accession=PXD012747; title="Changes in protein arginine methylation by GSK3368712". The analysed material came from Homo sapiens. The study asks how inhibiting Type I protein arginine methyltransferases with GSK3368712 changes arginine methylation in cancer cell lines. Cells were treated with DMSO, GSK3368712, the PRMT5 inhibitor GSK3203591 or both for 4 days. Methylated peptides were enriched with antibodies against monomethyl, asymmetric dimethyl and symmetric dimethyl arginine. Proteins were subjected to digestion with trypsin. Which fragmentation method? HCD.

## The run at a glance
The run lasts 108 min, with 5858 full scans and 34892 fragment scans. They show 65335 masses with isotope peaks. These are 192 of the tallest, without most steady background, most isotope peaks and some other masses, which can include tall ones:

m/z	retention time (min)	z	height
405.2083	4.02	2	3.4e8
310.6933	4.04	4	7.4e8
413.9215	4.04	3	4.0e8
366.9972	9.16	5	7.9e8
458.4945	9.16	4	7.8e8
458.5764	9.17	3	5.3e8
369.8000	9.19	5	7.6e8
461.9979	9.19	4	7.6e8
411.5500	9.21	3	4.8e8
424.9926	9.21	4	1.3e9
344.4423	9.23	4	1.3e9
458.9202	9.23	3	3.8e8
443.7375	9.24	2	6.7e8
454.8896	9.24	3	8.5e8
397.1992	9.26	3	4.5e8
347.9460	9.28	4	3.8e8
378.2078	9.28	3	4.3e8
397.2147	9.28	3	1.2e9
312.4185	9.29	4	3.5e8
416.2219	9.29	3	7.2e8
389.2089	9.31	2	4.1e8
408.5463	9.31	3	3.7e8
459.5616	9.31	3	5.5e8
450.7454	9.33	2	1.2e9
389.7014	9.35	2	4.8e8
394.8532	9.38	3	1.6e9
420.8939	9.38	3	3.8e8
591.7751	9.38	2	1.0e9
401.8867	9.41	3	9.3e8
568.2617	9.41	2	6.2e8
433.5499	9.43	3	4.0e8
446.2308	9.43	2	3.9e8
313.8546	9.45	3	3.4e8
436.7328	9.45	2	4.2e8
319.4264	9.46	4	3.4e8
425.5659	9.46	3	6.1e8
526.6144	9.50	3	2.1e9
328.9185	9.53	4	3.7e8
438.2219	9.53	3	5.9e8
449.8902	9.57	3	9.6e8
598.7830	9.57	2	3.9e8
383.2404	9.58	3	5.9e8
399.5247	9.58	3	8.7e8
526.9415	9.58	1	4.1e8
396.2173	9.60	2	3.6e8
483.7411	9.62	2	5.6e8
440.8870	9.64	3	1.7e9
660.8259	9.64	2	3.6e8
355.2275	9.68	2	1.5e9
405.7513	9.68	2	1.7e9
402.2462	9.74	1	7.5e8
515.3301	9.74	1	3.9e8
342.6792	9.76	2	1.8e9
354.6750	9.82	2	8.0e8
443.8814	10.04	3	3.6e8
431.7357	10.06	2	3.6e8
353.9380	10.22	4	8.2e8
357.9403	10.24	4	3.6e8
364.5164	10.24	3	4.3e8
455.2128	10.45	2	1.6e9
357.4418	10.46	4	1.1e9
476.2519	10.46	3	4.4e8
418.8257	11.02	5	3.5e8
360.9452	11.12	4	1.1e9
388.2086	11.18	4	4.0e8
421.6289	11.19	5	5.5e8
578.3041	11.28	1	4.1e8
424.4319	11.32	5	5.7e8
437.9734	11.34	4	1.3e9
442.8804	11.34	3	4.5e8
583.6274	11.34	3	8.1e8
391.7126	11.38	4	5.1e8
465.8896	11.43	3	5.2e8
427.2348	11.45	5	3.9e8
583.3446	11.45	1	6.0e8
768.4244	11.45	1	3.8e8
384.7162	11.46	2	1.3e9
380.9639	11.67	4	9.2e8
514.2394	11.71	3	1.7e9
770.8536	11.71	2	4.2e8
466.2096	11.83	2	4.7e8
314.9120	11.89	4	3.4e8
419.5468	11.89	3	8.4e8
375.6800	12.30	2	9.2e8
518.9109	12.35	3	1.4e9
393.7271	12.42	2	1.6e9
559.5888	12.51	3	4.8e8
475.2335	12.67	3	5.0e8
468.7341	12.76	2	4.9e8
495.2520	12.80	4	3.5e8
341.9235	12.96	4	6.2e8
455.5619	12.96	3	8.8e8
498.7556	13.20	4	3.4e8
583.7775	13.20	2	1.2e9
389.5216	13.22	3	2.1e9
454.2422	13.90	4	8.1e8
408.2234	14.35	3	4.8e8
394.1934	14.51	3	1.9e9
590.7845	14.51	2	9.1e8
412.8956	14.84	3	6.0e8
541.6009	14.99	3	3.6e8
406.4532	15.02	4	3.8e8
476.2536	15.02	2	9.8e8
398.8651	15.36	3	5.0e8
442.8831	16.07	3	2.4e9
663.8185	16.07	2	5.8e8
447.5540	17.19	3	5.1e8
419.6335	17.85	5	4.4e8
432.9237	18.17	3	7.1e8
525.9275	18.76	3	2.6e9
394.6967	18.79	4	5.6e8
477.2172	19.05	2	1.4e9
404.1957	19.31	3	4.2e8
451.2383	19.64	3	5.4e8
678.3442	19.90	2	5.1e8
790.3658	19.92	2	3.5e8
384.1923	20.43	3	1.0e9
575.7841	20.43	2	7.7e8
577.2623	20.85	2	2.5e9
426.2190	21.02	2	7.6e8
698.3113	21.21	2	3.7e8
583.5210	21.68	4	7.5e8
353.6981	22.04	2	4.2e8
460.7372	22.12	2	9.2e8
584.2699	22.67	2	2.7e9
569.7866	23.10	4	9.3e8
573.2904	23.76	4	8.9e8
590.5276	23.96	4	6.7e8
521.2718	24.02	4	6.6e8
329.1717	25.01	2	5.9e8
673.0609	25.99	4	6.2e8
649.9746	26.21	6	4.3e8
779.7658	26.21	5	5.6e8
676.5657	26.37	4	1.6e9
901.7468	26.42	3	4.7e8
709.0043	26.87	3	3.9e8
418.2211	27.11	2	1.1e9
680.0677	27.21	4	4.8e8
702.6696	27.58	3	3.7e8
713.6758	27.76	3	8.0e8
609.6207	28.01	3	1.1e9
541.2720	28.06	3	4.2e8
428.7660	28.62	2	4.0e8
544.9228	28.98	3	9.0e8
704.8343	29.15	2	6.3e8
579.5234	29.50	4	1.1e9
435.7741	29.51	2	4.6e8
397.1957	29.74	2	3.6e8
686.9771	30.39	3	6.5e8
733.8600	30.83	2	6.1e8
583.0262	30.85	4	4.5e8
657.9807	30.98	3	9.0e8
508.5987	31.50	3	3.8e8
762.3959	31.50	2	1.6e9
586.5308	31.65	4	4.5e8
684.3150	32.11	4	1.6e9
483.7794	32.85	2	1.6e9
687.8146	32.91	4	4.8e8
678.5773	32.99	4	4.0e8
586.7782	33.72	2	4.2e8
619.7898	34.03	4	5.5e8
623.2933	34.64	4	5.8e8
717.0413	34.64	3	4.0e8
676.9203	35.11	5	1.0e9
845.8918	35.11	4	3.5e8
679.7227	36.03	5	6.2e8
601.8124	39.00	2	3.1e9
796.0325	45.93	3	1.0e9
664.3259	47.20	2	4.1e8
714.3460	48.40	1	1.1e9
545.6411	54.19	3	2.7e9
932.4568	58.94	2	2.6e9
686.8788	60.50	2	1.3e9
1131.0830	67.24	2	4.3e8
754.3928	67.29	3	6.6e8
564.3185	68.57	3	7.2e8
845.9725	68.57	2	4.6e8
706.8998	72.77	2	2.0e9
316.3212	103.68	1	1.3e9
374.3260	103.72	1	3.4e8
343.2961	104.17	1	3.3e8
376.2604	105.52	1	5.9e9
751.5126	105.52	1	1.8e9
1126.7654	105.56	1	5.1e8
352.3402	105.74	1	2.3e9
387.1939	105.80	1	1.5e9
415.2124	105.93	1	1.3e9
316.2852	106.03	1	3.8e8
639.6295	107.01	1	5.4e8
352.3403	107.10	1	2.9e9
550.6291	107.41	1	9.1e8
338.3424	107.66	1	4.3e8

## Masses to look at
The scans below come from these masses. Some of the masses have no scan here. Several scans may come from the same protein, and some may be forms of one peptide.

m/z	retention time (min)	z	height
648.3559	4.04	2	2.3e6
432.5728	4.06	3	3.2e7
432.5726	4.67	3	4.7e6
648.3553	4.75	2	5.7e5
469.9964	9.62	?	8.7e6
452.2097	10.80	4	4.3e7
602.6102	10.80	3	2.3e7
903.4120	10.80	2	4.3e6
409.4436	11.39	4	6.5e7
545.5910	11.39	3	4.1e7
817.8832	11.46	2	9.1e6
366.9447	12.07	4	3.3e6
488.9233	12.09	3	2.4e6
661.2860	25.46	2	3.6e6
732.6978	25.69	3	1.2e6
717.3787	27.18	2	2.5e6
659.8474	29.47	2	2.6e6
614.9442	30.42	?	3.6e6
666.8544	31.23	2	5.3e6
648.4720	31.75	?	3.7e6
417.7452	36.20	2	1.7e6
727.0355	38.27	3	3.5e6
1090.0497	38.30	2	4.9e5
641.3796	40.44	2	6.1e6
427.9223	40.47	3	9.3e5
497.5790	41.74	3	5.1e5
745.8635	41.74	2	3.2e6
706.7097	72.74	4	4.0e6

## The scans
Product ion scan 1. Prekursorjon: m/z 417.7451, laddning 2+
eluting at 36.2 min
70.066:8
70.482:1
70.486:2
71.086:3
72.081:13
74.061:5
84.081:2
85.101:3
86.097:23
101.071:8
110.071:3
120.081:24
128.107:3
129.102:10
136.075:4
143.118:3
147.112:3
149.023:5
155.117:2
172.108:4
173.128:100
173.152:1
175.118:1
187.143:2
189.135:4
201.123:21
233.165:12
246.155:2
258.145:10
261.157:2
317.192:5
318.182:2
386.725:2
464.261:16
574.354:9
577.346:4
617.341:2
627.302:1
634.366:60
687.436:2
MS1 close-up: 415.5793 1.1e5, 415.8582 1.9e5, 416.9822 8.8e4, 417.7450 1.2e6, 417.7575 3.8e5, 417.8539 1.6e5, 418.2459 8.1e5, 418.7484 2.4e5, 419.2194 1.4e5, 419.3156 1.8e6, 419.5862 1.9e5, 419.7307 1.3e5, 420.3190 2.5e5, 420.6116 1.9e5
Matches:
  TVGLFAGR[Methyl] - near certain, 99%
Labelled peaks: immonium V at 72.08, a1 at 74.06, immonium L/I at 86.10, immonium F at 120.08, y1-NH3 at 172.11, a2 at 173.13, y1 at 189.14, b2 at 201.12, int. LF-CO at 233.17, y2 at 246.16, b3 at 258.15, int. LF at 261.16, y3 at 317.19, int. GLF at 318.18, y4 at 464.26, y5 at 577.35, y6-NH3 at 617.34, y6 at 634.37

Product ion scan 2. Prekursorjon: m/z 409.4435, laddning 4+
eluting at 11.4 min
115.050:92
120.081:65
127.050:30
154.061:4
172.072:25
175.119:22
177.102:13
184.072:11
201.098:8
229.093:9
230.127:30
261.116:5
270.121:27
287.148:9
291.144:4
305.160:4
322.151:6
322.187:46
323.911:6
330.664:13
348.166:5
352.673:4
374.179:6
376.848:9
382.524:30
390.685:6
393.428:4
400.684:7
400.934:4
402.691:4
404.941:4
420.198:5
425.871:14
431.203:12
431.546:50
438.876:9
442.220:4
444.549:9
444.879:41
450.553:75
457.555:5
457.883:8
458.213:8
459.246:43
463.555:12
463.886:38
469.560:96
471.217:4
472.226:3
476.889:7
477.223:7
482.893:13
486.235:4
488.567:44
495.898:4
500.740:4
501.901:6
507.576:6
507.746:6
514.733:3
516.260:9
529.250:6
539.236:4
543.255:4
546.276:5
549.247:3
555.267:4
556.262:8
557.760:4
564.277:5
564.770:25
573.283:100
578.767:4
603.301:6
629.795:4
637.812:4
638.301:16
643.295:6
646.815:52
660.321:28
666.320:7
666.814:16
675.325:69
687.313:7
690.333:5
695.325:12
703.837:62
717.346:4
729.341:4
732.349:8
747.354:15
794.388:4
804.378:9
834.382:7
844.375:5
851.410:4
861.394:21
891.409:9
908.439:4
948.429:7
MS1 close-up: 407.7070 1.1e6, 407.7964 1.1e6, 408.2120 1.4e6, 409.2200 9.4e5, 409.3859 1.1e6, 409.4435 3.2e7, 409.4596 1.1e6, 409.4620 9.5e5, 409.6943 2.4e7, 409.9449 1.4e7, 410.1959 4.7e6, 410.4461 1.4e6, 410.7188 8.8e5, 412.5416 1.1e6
Matches:
  GGGGGGFNR[Methyl]GGSSNHFR - near certain, 99%
Labelled peaks: b2 at 115.05, immonium F at 120.08, b3-H2O at 154.06, b3 at 172.07, y1 at 175.12, a4 at 201.10, b4 at 229.09, y3²⁺ at 230.13, y4²⁺ at 287.15, y2-NH3 at 305.16, y5-NH3²⁺ at 322.15, y2 at 322.19, y5²⁺ at 330.66, y6²⁺ at 374.18, y10³⁺ at 382.52, y7²⁺ at 402.69, parent-H2O⁴⁺ at 404.94, y8²⁺ at 431.20, y11³⁺ at 431.55, y3-NH3 at 442.22, y12³⁺ at 450.55, y3 at 459.25, y13³⁺ at 469.56, y14³⁺ at 488.57, y15³⁺ at 507.58, y9-NH3²⁺ at 507.75, y9²⁺ at 516.26, y4-NH3 at 556.26, y10-H2O²⁺ at 564.28, y10-NH3²⁺ at 564.77, y4 at 573.28, y11-H2O²⁺ at 637.81, y11-NH3²⁺ at 638.30, y5-NH3 at 643.30, y11²⁺ at 646.82, y5 at 660.32, y12-H2O²⁺ at 666.32, y12-NH3²⁺ at 666.81, y12²⁺ at 675.33, y13-NH3²⁺ at 695.33, y13²⁺ at 703.84, y6-H2O at 729.34, y14²⁺ at 732.35, y6 at 747.35, y7 at 804.38, y8-NH3 at 844.38, y8 at 861.39

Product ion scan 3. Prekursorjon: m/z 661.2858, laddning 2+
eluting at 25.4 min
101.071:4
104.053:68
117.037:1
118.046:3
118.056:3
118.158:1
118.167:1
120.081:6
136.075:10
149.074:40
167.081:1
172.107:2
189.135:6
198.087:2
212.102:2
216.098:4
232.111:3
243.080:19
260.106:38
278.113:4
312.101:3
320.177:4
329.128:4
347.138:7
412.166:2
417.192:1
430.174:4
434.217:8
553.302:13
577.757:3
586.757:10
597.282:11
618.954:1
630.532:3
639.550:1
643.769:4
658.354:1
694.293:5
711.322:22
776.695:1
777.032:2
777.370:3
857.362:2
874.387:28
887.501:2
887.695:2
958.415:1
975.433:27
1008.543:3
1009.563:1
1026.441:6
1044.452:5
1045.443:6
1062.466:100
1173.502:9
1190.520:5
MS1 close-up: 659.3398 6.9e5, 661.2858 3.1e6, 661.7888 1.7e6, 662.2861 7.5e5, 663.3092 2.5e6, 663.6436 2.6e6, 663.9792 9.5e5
Matches:
  MQSTYNYNMR[Methyl] - near certain, 99%
Labelled peaks: immonium Q at 101.07, immonium M at 104.05, immonium Y at 136.08, y1-NH3 at 172.11, y1 at 189.14, int. QS-H2O at 198.09, int. QS at 216.10, a2 at 232.11, b2-NH3 at 243.08, b2 at 260.11, int. YN at 278.11, y2 at 320.18, b3-H2O at 329.13, b3 at 347.14, y3-NH3 at 417.19, b4-H2O at 430.17, y3 at 434.22, y9-H2O²⁺ at 586.76, y4 at 597.28, y5-NH3 at 694.29, y5 at 711.32, y6-NH3 at 857.36, y6 at 874.39, y7-NH3 at 958.42, y7 at 975.43, y8-H2O at 1044.45, y8-NH3 at 1045.44, y8 at 1062.47, y9-NH3 at 1173.50, y9 at 1190.52

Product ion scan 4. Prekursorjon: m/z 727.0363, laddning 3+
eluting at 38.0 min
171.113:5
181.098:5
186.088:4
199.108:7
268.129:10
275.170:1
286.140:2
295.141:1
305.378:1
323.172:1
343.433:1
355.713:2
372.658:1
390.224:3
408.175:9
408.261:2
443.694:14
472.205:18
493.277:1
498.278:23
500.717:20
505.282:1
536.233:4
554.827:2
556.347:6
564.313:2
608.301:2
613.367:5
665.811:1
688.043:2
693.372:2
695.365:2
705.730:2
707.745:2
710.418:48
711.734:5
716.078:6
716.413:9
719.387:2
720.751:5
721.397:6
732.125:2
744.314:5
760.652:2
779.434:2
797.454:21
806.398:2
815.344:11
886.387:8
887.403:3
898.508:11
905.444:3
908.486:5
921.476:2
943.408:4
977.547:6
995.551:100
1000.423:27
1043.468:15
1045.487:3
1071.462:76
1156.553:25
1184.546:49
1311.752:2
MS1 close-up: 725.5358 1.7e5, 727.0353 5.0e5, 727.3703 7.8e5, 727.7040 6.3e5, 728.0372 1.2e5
Matches:
  [Acetyl]-AEC[Carbamidomethyl]GR[Methyl]GGAAGGALPTSPGPALGAK - near certain, 99%
Labelled peaks: int. LG at 171.11, int. PT-H2O at 181.10, int. GGA at 186.09, int. PT at 199.11, int. PTS-H2O at 268.13, y3 at 275.17, int. PTS at 286.14, int. PGPA at 323.17, y8²⁺ at 355.71, b7²⁺ at 372.66, y9-H2O²⁺ at 390.22, b8²⁺ at 408.18, b9²⁺ at 443.69, b10²⁺ at 472.21, int. PGPALG at 493.28, y11²⁺ at 498.28, b11²⁺ at 500.72, b12²⁺ at 536.23, y12²⁺ at 554.83, y6 at 556.35, y7 at 613.37, y8 at 710.42, b7 at 744.31, y9-H2O at 779.43, y9 at 797.45, b8 at 815.34, b9 at 886.39, y10 at 898.51, b10 at 943.41, y11-H2O at 977.55, y11 at 995.55, b11 at 1000.42, a12 at 1043.47, b12 at 1071.46, a13 at 1156.55, b13 at 1184.55

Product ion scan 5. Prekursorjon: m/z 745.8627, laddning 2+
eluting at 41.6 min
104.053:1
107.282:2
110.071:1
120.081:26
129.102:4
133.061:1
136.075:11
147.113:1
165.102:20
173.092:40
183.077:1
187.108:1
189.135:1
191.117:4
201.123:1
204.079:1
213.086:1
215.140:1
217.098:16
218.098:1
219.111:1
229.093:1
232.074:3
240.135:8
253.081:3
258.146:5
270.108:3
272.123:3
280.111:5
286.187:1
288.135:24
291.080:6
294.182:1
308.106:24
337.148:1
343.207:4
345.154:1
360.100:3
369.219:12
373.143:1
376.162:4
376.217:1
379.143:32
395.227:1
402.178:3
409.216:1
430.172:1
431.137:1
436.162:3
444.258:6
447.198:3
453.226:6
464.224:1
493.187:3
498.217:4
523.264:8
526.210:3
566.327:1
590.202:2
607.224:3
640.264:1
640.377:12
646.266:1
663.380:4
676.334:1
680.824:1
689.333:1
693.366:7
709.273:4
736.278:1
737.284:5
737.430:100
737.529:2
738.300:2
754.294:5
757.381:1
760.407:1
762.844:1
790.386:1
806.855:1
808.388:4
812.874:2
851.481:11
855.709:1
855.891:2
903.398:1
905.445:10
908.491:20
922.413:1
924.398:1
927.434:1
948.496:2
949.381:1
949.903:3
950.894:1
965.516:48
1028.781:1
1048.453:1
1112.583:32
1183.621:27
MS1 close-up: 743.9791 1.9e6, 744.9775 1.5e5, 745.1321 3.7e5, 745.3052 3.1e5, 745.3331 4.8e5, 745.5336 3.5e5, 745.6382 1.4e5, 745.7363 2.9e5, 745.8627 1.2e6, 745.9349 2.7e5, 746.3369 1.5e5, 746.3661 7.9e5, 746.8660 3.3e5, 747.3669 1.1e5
Matches:
  FC[Carbamidomethyl]AFGGNPPVTGPR[Methyl] - near certain, 99%
Labelled peaks: immonium F at 120.08, y1 at 189.14, int. AF-CO at 191.12, int. VT at 201.12, int. C[Carbamidomethyl]A-CO at 204.08, int. AF at 219.11, int. GGN at 229.09, int. C[Carbamidomethyl]A at 232.07, int. VTG-H2O at 240.14, int. VTG at 258.15, a2 at 280.11, y2 at 286.19, int. PPV at 294.18, b2 at 308.11, y3 at 343.21, y7²⁺ at 369.22, int. FGGN at 376.16, b3 at 379.14, int. PPVT at 395.23, int. C[Carbamidomethyl]AFG at 436.16, y4 at 444.26, a4 at 498.22, b4 at 526.21, y6 at 640.38, y7 at 737.43, b7 at 754.29, y9 at 908.49, y10-NH3 at 948.50, y10 at 965.52, y11 at 1112.58, y12 at 1183.62

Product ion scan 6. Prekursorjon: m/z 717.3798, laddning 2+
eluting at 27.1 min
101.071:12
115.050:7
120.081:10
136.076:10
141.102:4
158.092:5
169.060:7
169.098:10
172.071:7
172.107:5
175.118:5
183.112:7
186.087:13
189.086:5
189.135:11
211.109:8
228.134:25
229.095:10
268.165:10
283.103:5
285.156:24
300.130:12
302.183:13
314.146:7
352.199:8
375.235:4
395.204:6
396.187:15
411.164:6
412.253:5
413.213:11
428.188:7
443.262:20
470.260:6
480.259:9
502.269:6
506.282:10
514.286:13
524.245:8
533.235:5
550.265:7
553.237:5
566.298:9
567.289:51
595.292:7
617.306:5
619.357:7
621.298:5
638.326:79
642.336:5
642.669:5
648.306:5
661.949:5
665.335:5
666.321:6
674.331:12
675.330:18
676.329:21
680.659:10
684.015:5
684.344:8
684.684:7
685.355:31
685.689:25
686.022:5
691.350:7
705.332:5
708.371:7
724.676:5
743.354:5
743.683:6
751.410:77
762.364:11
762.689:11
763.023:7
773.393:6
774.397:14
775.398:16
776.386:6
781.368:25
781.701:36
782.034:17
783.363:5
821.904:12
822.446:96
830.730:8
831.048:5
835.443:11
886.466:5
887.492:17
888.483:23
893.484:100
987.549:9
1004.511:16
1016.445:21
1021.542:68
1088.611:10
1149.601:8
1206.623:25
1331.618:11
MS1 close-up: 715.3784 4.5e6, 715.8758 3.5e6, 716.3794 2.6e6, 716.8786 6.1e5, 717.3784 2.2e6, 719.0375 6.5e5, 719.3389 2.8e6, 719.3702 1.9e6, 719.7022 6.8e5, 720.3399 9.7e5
Matches:
  LNGQQAALASQYR[Methyl] - near certain, 99%
Labelled peaks: immonium Q at 101.07, immonium Y at 136.08, int. GQ-CO at 158.09, int. NG at 172.07, y1-NH3 at 172.11, int. GQ at 186.09, y1 at 189.14, b2-NH3 at 211.11, b2 at 228.13, b3 at 285.16, int. NGQ at 300.13, int. GQQ at 314.15, y2 at 352.20, b4-H2O at 395.20, b4-NH3 at 396.19, b4 at 413.21, int. NGQQ at 428.19, y3 at 480.26, y9-H2O²⁺ at 502.27, b5-NH3 at 524.25, y4-NH3 at 550.27, y10-H2O²⁺ at 566.30, y4 at 567.29, y5-NH3 at 621.30, y5 at 638.33, b7-H2O at 665.34, b7-NH3 at 666.32, parent-H2O²⁺ at 708.37, y6 at 751.41, y7 at 822.45, y8 at 893.48, y9-NH3 at 1004.51, y9 at 1021.54, y10 at 1149.60, y11 at 1206.62

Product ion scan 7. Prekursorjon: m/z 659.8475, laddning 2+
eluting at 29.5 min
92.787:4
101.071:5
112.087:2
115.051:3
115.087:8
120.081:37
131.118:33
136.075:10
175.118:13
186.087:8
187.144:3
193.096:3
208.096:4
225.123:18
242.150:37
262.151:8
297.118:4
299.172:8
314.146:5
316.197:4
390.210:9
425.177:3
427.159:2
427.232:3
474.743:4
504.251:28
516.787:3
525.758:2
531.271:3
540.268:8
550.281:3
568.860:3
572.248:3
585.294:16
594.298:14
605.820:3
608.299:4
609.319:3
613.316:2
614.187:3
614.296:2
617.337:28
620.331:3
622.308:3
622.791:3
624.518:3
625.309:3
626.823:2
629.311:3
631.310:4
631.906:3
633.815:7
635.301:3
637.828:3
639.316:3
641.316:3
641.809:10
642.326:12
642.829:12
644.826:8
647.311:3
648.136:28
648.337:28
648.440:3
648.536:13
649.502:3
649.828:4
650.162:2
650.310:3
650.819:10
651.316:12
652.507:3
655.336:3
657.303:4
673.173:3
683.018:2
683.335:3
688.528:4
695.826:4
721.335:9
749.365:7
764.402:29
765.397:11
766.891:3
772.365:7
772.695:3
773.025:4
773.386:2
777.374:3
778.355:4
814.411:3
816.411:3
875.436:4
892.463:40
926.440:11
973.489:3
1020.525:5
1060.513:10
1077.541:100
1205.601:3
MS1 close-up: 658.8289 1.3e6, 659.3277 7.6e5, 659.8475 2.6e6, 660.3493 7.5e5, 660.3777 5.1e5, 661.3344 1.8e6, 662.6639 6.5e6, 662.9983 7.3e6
Matches:
  LQGQQFLNQSR - near certain, 99%
Labelled peaks: immonium Q at 101.07, immonium R-NH3 at 112.09, immonium F at 120.08, y1 at 175.12, int. QG at 186.09, b2-NH3 at 225.12, b2 at 242.15, y2 at 262.15, b3 at 299.17, int. QGQ at 314.15, y3 at 390.21, b4 at 427.23, y4 at 504.25, y10-H2O²⁺ at 594.30, y5 at 617.34, y6 at 764.40, y7-NH3 at 875.44, y7 at 892.46, y8 at 1020.53, y9-NH3 at 1060.51, y9 at 1077.54, y10 at 1205.60

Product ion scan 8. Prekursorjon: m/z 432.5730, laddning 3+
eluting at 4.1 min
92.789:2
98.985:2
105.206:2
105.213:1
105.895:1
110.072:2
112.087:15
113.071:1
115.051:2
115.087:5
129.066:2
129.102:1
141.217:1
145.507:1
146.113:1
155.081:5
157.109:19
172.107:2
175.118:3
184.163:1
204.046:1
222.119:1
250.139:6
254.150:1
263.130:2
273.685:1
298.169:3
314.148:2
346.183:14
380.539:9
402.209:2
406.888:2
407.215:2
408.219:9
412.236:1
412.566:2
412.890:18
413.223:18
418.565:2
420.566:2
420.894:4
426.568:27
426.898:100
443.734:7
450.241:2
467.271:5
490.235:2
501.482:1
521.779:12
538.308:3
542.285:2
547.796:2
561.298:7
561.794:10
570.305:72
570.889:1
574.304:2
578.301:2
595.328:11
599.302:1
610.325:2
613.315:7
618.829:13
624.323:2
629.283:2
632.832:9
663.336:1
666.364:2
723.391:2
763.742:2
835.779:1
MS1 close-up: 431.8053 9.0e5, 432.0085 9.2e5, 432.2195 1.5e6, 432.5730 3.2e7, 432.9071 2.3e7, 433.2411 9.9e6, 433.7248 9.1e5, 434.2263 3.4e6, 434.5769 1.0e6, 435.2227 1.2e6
Matches:
  RPGVGAGAGGR[Methyl]GGGR - near certain, 99%
Labelled peaks: immonium R-NH3 at 112.09, int. GG at 115.05, int. GA at 129.07, int. PG at 155.08, y1-H2O at 157.11, y1 at 175.12, y5-NH3²⁺ at 250.14, int. PGV at 254.15, b7²⁺ at 298.17, y4 at 346.18, y14³⁺ at 380.54, parent-H2O³⁺ at 426.57, parent-NH3³⁺ at 426.90, y11²⁺ at 443.73, b5-NH3 at 450.24, b5 at 467.27, y13²⁺ at 521.78, b6 at 538.31, b14²⁺ at 561.30, y14-NH3²⁺ at 561.79, y14²⁺ at 570.31, b7-NH3 at 578.30, b7 at 595.33, y7-NH3 at 613.32, b8 at 666.36, b9 at 723.39

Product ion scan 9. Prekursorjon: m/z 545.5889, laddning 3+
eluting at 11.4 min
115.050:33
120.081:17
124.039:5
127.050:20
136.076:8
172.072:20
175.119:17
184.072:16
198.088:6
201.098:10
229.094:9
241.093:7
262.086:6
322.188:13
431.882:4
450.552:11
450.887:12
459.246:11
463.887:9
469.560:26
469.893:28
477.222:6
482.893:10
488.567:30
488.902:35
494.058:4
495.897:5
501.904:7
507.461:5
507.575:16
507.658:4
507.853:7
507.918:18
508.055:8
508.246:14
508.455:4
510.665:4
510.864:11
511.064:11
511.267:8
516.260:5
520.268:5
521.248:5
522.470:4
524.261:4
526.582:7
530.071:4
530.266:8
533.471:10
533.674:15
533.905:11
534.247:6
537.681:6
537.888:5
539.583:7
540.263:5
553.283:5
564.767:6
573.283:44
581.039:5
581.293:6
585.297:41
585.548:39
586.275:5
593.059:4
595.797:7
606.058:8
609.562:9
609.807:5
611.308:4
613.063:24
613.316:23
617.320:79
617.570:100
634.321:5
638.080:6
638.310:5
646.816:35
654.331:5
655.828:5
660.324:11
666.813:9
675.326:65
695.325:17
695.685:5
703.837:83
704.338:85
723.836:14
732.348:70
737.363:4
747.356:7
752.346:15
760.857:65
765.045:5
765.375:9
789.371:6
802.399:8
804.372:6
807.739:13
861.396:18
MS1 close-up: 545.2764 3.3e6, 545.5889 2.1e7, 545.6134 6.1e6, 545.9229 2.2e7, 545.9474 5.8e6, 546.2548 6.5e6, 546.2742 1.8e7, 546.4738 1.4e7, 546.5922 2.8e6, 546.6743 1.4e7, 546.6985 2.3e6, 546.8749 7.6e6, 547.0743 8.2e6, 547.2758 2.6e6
Same neutral mass as scan 2, at another charge and at about the same time. Recurring here: scan 2's y8, y9²⁺, y11²⁺, y12²⁺, y13²⁺, y14²⁺, y14³⁺ and y15³⁺.
Matches:
  GGGGGGFNR[Methyl]GGSSNHFR - near certain, 99%
Labelled peaks: b2 at 115.05, immonium F at 120.08, b3 at 172.07, y1 at 175.12, a4 at 201.10, b4 at 229.09, y2 at 322.19, y3 at 459.25, y14³⁺ at 488.57, y14³⁺ M+1 at 488.90, y15³⁺ at 507.58, y9²⁺ at 516.26, y16³⁺ at 526.58, parent-H2O³⁺ at 539.58, y10-NH3²⁺ at 564.77, y11²⁺ at 646.82, y5 at 660.32, y12-NH3²⁺ at 666.81, y12²⁺ at 675.33, y13-NH3²⁺ at 695.33, y13²⁺ at 703.84, y13²⁺ M+1 at 704.34, y14-NH3²⁺ at 723.84, y14²⁺ at 732.35, y6 at 747.36, y15-NH3²⁺ at 752.35, y15²⁺ at 760.86, y16²⁺ at 789.37, y7 at 804.37, y8 at 861.40

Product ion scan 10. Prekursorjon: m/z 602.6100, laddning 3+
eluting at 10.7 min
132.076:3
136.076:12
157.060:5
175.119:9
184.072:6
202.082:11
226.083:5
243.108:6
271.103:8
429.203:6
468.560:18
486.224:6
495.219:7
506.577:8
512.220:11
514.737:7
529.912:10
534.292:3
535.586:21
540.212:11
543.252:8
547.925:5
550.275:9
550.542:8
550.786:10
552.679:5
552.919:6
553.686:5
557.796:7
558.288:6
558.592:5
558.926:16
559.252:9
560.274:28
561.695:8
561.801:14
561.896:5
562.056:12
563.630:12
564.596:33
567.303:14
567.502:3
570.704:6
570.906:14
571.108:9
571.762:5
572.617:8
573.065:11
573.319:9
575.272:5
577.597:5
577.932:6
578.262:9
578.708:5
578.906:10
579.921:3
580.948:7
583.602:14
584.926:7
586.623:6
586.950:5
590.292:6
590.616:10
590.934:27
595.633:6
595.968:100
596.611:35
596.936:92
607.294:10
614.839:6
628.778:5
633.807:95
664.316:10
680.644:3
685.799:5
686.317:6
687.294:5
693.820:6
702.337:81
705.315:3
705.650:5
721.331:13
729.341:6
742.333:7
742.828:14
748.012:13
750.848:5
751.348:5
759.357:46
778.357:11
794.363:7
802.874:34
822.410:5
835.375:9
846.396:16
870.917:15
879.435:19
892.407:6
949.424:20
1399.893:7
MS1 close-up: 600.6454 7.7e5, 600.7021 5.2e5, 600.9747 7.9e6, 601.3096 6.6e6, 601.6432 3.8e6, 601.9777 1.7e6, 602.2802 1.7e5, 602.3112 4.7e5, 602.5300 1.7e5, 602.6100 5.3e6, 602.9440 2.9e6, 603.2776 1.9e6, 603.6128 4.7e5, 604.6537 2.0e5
Matches:
  GGSSNHFR[Methyl]GGGGGGGGGNFR - near certain, 99%
Labelled peaks: y1 at 175.12, b3-H2O at 184.07, b3 at 202.08, b4-H2O at 271.10, b8²⁺ at 429.20, b10²⁺ at 486.22, a6 at 512.22, b11²⁺ at 514.74, y17³⁺ at 535.59, b6 at 540.21, b12²⁺ at 543.25, y5 at 550.28, y13²⁺ at 560.27, y18³⁺ at 564.60, b13²⁺ at 571.76, y19³⁺ at 583.60, parent-H2O³⁺ at 596.61, parent-NH3³⁺ at 596.94, y6 at 607.29, b15²⁺ at 628.78, y14²⁺ at 633.81, y7 at 664.32, b17²⁺ at 685.80, b7 at 687.29, y15-NH3²⁺ at 693.82, y15²⁺ at 702.34, y8 at 721.33, b18²⁺ at 742.83, y16-NH3²⁺ at 750.85, y16-NH3²⁺ M+1 at 751.35, y16²⁺ at 759.36, y9 at 778.36, y17-NH3²⁺ at 794.36, y17²⁺ at 802.87, y10 at 835.38, y18²⁺ at 846.40, y11 at 892.41, y12 at 949.42

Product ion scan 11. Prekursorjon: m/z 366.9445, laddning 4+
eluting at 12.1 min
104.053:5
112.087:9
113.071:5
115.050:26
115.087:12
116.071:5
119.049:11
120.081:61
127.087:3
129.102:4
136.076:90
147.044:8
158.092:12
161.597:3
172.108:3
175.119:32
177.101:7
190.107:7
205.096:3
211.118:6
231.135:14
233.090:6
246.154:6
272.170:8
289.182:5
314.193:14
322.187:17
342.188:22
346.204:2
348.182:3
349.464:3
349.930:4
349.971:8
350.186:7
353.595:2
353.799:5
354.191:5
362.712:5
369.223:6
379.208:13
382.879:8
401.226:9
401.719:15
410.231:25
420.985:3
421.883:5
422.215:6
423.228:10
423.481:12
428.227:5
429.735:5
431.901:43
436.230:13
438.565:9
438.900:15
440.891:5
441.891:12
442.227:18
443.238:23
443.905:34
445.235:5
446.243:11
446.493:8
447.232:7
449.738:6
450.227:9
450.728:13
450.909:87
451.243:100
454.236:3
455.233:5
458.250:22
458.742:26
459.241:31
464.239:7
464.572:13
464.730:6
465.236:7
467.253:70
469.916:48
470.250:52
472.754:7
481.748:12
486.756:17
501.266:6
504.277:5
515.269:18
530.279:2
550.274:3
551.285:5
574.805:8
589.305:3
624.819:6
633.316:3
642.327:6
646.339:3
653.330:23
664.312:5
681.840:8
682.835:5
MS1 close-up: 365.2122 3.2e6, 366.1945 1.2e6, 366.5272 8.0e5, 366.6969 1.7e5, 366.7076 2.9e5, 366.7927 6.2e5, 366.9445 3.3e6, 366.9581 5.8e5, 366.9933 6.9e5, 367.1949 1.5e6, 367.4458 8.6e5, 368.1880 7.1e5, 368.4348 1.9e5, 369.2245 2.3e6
Matches:
  GGGFR[Dimethyl]GGR[Dimethyl]GGGGGGFR - very likely, 85%
Labelled peaks: immonium R-NH3 at 112.09, b2 at 115.05, immonium F at 120.08, y1-NH3 at 158.09, y2²⁺ at 161.60, y1 at 175.12, y3²⁺ at 190.11, y2 at 322.19, y3 at 379.21, y12³⁺ at 382.88, b8²⁺ at 401.23, b9²⁺ at 429.74, y13³⁺ at 431.90, y4 at 436.23, b10-NH3²⁺ at 449.74, y14³⁺ at 450.91, y14³⁺ M+1 at 451.24, b10²⁺ at 458.25, y15³⁺ at 469.92, y15³⁺ M+1 at 470.25, y11²⁺ at 481.75, b11²⁺ at 486.76, b12²⁺ at 515.27, y6 at 550.27, y8 at 664.31

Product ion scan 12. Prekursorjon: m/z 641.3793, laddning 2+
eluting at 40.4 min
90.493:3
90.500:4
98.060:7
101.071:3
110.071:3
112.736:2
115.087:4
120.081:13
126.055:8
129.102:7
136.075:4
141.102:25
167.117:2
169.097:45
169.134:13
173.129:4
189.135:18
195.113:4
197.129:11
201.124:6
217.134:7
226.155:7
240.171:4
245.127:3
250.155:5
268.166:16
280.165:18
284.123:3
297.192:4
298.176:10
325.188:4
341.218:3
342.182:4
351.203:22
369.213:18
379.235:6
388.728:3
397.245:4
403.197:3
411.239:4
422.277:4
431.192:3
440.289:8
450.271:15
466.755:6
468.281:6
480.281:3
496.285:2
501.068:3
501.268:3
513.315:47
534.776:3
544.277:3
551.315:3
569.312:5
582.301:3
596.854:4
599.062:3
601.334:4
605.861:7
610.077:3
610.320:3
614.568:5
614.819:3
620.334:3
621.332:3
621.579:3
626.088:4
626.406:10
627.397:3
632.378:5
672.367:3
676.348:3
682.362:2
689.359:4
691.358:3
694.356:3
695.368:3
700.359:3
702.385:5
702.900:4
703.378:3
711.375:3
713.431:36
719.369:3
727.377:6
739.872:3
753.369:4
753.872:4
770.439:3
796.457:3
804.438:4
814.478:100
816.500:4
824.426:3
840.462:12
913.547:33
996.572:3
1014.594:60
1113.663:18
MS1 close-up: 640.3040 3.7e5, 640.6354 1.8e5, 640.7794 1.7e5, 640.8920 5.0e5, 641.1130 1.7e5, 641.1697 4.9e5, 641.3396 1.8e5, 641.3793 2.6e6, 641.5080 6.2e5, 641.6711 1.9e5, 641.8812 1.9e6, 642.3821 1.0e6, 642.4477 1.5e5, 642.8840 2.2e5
Matches:
  APVTVTSLPAGVR[Methyl] - near certain, 99%
Labelled peaks: a2 at 141.10, b2 at 169.10, int. PV-CO at 169.13, int. VT-CO at 173.13, y1 at 189.14, int. PV at 197.13, int. VT at 201.12, a3 at 240.17, b3-H2O at 250.16, b3 at 268.17, int. PVT-H2O at 280.17, int. PVT at 298.18, int. PAGV at 325.19, a4 at 341.22, b4-H2O at 351.20, b4 at 369.21, int. PVTV at 397.25, a5 at 440.29, b5-H2O at 450.27, b5 at 468.28, y5-NH3 at 496.29, y5 at 513.32, b6-H2O at 551.32, y12-H2O²⁺ at 596.85, y12²⁺ at 605.86, parent-H2O²⁺ at 632.38, y7 at 713.43, y8 at 814.48, y9 at 913.55, y10 at 1014.59, y11 at 1113.66

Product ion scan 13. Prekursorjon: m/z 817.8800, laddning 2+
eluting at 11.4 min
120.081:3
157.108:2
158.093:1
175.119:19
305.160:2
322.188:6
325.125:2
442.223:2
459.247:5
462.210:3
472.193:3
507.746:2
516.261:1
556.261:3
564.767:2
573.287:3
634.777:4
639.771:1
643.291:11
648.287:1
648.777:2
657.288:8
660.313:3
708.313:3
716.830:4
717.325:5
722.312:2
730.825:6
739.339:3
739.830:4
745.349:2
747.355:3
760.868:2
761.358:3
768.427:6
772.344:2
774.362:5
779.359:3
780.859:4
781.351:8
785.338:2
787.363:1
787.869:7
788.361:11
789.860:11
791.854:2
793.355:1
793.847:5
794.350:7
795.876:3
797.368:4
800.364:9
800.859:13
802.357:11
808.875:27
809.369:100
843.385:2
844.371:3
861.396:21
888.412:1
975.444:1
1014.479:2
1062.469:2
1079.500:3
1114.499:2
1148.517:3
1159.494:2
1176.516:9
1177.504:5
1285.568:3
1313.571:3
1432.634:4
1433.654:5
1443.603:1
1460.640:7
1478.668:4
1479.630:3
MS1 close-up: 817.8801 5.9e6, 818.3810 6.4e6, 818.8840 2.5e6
The same neutral mass as scan 2, in a different charge state and at about the same time. Recurring here: that scan's y1, y2, y3, y4, y5, y6, y8 and y9²⁺.
Matches:
  GGGGGGFNR[Methyl]GGSSNHFR - near certain, 99%
Labelled peaks: immonium F at 120.08, y1-H2O at 157.11, y1-NH3 at 158.09, y1 at 175.12, y2-NH3 at 305.16, y2 at 322.19, b6-H2O at 325.13, y3-NH3 at 442.22, y3 at 459.25, b7-H2O at 472.19, y9-NH3²⁺ at 507.75, y9²⁺ at 516.26, y4-NH3 at 556.26, y10-NH3²⁺ at 564.77, y4 at 573.29, y5-NH3 at 643.29, b15-H2O²⁺ at 648.29, b15-NH3²⁺ at 648.78, b15²⁺ at 657.29, y5 at 660.31, b16-NH3²⁺ at 722.31, b16²⁺ at 730.83, y6 at 747.36, y15²⁺ at 760.87, b9 at 774.36, y16-NH3²⁺ at 780.86, parent-H2O²⁺ at 808.88, parent-NH3²⁺ at 809.37, y8-H2O at 843.39, y8-NH3 at 844.37, y8 at 861.40, b11 at 888.41, b12 at 975.44, y9-NH3 at 1014.48, b13 at 1062.47, a14 at 1148.52, b14-NH3 at 1159.49, b14 at 1176.52, b15 at 1313.57, b16-NH3 at 1443.60, b16 at 1460.64

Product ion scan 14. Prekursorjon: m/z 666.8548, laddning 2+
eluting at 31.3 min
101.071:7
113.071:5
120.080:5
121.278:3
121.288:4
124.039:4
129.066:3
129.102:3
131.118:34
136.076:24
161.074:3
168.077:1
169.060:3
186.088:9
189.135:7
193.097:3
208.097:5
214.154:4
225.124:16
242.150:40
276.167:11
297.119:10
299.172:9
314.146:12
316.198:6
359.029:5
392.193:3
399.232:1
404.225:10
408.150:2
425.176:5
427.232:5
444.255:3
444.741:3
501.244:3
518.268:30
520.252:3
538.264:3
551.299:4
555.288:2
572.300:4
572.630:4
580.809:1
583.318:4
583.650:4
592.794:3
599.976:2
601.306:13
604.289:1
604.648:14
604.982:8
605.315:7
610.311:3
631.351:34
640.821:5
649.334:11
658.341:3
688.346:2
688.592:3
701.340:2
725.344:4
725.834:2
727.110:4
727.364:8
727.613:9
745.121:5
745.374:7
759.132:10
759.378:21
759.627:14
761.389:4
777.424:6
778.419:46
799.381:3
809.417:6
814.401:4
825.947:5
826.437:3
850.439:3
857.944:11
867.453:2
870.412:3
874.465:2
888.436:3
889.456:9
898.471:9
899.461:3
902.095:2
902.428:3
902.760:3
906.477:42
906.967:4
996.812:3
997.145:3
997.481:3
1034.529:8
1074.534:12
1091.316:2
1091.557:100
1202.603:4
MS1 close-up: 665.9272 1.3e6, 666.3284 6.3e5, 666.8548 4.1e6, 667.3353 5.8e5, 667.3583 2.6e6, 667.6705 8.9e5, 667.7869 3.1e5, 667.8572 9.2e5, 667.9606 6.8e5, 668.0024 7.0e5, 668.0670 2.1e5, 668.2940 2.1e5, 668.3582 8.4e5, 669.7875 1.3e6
Relative to scan 7, this peptide measures about 14.01 Da heavier. Shared peaks include that scan's b2, b3 and b4. Moved by the same mass: scan 7's y1 to 189.14, y2 to 276.17, y3 to 404.23, y4 to 518.27, y5 to 631.35.
Matches:
  LQGQQFLNQSR[Methyl] - near certain, 99%
Labelled peaks: immonium Q at 101.07, immonium F at 120.08, int. QG at 186.09, y1 at 189.14, a2 at 214.15, b2-NH3 at 225.12, b2 at 242.15, y2 at 276.17, b3 at 299.17, int. QGQ at 314.15, a4 at 399.23, y3 at 404.23, b4 at 427.23, y7-H2O²⁺ at 444.74, y4-NH3 at 501.24, y4 at 518.27, b5-NH3 at 538.26, b5 at 555.29, y10-H2O²⁺ at 601.31, y10²⁺ at 610.31, y5 at 631.35, parent-NH3²⁺ at 658.34, y6-NH3 at 761.39, y6 at 778.42, y7-NH3 at 889.46, y7 at 906.48, y8 at 1034.53, y9-NH3 at 1074.53, y9 at 1091.56

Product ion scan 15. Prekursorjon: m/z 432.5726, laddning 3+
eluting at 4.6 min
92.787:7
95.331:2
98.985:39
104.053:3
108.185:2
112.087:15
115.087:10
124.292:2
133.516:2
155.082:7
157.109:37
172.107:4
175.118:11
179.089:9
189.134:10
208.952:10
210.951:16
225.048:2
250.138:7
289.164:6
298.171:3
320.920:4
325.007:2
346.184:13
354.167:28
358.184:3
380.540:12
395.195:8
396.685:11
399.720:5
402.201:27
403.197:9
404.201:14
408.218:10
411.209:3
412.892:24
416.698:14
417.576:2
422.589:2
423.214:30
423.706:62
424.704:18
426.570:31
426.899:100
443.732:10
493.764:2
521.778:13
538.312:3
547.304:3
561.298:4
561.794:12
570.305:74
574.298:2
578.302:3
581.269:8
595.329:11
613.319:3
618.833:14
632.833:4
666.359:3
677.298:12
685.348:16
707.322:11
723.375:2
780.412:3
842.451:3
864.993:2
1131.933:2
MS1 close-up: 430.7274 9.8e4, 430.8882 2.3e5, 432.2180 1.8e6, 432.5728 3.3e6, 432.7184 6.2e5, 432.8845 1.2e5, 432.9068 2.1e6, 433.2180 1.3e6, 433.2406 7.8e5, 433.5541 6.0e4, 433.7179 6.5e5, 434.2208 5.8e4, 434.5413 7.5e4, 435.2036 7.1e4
Same precursor as scan 8. The peaks in common include scan 8's b8, b14²⁺, y1, y4, y11²⁺, y13²⁺, y14²⁺ and y14³⁺.
Matches:
  RPGVGAGAGGR[Methyl]GGGR - near certain, 99%
Labelled peaks: immonium R-NH3 at 112.09, y1-H2O at 157.11, y1 at 175.12, y5-NH3²⁺ at 250.14, y3 at 289.16, b7²⁺ at 298.17, y4 at 346.18, y14³⁺ at 380.54, parent-H2O³⁺ at 426.57, parent-NH3³⁺ at 426.90, y11²⁺ at 443.73, y13²⁺ at 521.78, b6 at 538.31, b14²⁺ at 561.30, y14-NH3²⁺ at 561.79, y14²⁺ at 570.31, b7-NH3 at 578.30, b7 at 595.33, y7-NH3 at 613.32, b8 at 666.36, b10 at 780.41

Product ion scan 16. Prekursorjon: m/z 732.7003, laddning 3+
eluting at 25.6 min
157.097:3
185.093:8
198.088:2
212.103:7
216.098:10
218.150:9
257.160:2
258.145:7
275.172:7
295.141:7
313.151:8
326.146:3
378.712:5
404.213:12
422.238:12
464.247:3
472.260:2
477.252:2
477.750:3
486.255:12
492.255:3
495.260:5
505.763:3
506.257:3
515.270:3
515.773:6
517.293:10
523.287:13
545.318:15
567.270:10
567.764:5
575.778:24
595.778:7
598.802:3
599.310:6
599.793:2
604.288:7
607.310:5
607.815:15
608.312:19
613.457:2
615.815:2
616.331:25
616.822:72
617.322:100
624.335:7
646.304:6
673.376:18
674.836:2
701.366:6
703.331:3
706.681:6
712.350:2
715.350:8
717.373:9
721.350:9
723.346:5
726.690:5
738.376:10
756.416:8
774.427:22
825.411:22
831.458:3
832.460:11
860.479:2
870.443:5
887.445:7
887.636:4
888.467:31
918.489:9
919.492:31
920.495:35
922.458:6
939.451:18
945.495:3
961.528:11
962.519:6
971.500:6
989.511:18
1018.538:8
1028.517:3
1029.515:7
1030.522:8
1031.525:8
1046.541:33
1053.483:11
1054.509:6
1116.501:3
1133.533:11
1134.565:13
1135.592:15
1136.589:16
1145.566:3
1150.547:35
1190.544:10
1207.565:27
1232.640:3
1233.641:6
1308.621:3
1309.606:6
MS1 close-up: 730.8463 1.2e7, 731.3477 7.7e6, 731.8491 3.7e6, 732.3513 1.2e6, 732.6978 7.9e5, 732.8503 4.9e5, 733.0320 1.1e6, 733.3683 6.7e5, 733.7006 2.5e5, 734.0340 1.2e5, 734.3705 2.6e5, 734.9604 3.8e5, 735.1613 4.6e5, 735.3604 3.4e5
Matches:
  AR[Methyl]GVFAGTNTGPNNSNTTFQK - near certain, 99%
Labelled peaks: int. GV at 157.10, int. TN-H2O at 198.09, int. PN at 212.10, int. TN at 216.10, y2-H2O at 257.16, y2-NH3 at 258.15, y2 at 275.17, int. PNN at 326.15, b8-H2O²⁺ at 378.71, y3 at 422.24, b10-H2O²⁺ at 486.26, b10²⁺ at 495.26, y4-NH3 at 506.26, y4 at 523.29, b5 at 545.32, y10-NH3²⁺ at 567.27, y10²⁺ at 575.78, y11-NH3²⁺ at 595.78, y11²⁺ at 604.29, y5-NH3 at 607.31, y5 at 624.34, y12-NH3²⁺ at 646.30, b7 at 673.38, y6-NH3 at 721.35, parent-H2O³⁺ at 726.69, y6 at 738.38, b8-H2O at 756.42, b8 at 774.43, y7 at 825.41, b9 at 888.47, y8 at 939.45, b10-H2O at 971.50, b10 at 989.51, a11 at 1018.54, b11-H2O at 1028.52, b11-NH3 at 1029.52, b11-NH3 M+1 at 1030.52, b11-NH3 M+2 at 1031.53, b11 at 1046.54, y9 at 1053.48, y20-NH3²⁺ at 1054.51, y10-NH3 at 1133.53, y10 at 1150.55, y11-NH3 at 1190.54, y11 at 1207.57, y12 at 1308.62

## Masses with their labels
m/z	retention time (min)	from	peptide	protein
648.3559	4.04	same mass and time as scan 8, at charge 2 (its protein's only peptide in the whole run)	RPGVGAGAGGR[Methyl]GGGR	TMEM214 (rests on one peptide)
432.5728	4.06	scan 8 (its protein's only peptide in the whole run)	RPGVGAGAGGR[Methyl]GGGR	TMEM214 (rests on one peptide)
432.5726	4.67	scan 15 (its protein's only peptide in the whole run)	RPGVGAGAGGR[Methyl]GGGR	TMEM214 (rests on one peptide)
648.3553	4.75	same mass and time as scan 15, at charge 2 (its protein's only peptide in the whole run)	RPGVGAGAGGR[Methyl]GGGR	TMEM214 (rests on one peptide)
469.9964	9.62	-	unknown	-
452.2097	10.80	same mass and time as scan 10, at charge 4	GGSSNHFR[Methyl]GGGGGGGGGNFR	GAR1
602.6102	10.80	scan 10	GGSSNHFR[Methyl]GGGGGGGGGNFR	GAR1
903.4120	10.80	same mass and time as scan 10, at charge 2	GGSSNHFR[Methyl]GGGGGGGGGNFR	GAR1
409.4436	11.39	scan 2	GGGGGGFNR[Methyl]GGSSNHFR	GAR1
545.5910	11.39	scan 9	GGGGGGFNR[Methyl]GGSSNHFR	GAR1
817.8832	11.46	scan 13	GGGGGGFNR[Methyl]GGSSNHFR	GAR1
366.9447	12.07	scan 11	GGGFR[Dimethyl]GGR[Dimethyl]GGGGGGFR	GAR1
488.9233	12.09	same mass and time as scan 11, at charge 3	GGGFR[Dimethyl]GGR[Dimethyl]GGGGGGFR	GAR1
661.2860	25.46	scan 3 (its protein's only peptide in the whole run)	MQSTYNYNMR[Methyl]	STAU1 (rests on one peptide)
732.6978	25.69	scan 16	AR[Methyl]GVFAGTNTGPNNSNTTFQK	BCLAF1
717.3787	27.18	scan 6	LNGQQAALASQYR[Methyl]	PRRC2C
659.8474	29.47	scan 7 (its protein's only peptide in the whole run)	LQGQQFLNQSR	NCOA3 (rests on one peptide)
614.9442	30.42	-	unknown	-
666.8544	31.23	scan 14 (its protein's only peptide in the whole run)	LQGQQFLNQSR[Methyl]	NCOA3 (rests on one peptide)
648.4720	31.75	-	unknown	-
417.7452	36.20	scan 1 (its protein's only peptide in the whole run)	TVGLFAGR[Methyl]	COIL (rests on one peptide)
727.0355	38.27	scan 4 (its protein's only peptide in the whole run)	[Acetyl]-AEC[Carbamidomethyl]GR[Methyl]GGAAGGALPTSPGPALGAK	PLCL2 (rests on one peptide)
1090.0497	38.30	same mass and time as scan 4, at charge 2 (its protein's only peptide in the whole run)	[Acetyl]-AEC[Carbamidomethyl]GR[Methyl]GGAAGGALPTSPGPALGAK	PLCL2 (rests on one peptide)
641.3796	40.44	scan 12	APVTVTSLPAGVR[Methyl]	HCFC1
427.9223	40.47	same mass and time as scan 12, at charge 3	APVTVTSLPAGVR[Methyl]	HCFC1
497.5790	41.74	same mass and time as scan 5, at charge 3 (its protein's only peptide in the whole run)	FC[Carbamidomethyl]AFGGNPPVTGPR[Methyl]	POLR1G (rests on one peptide)
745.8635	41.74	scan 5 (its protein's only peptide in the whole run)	FC[Carbamidomethyl]AFGGNPPVTGPR[Methyl]	POLR1G (rests on one peptide)
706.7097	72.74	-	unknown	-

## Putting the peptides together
- Scans 2, 9, 10, 11 and 13: 3 peptides of H/ACA ribonucleoprotein complex subunit 1 (GAR1, Q9NY12). These scans cover residues 14-42 and 190-205 of its 217 residues.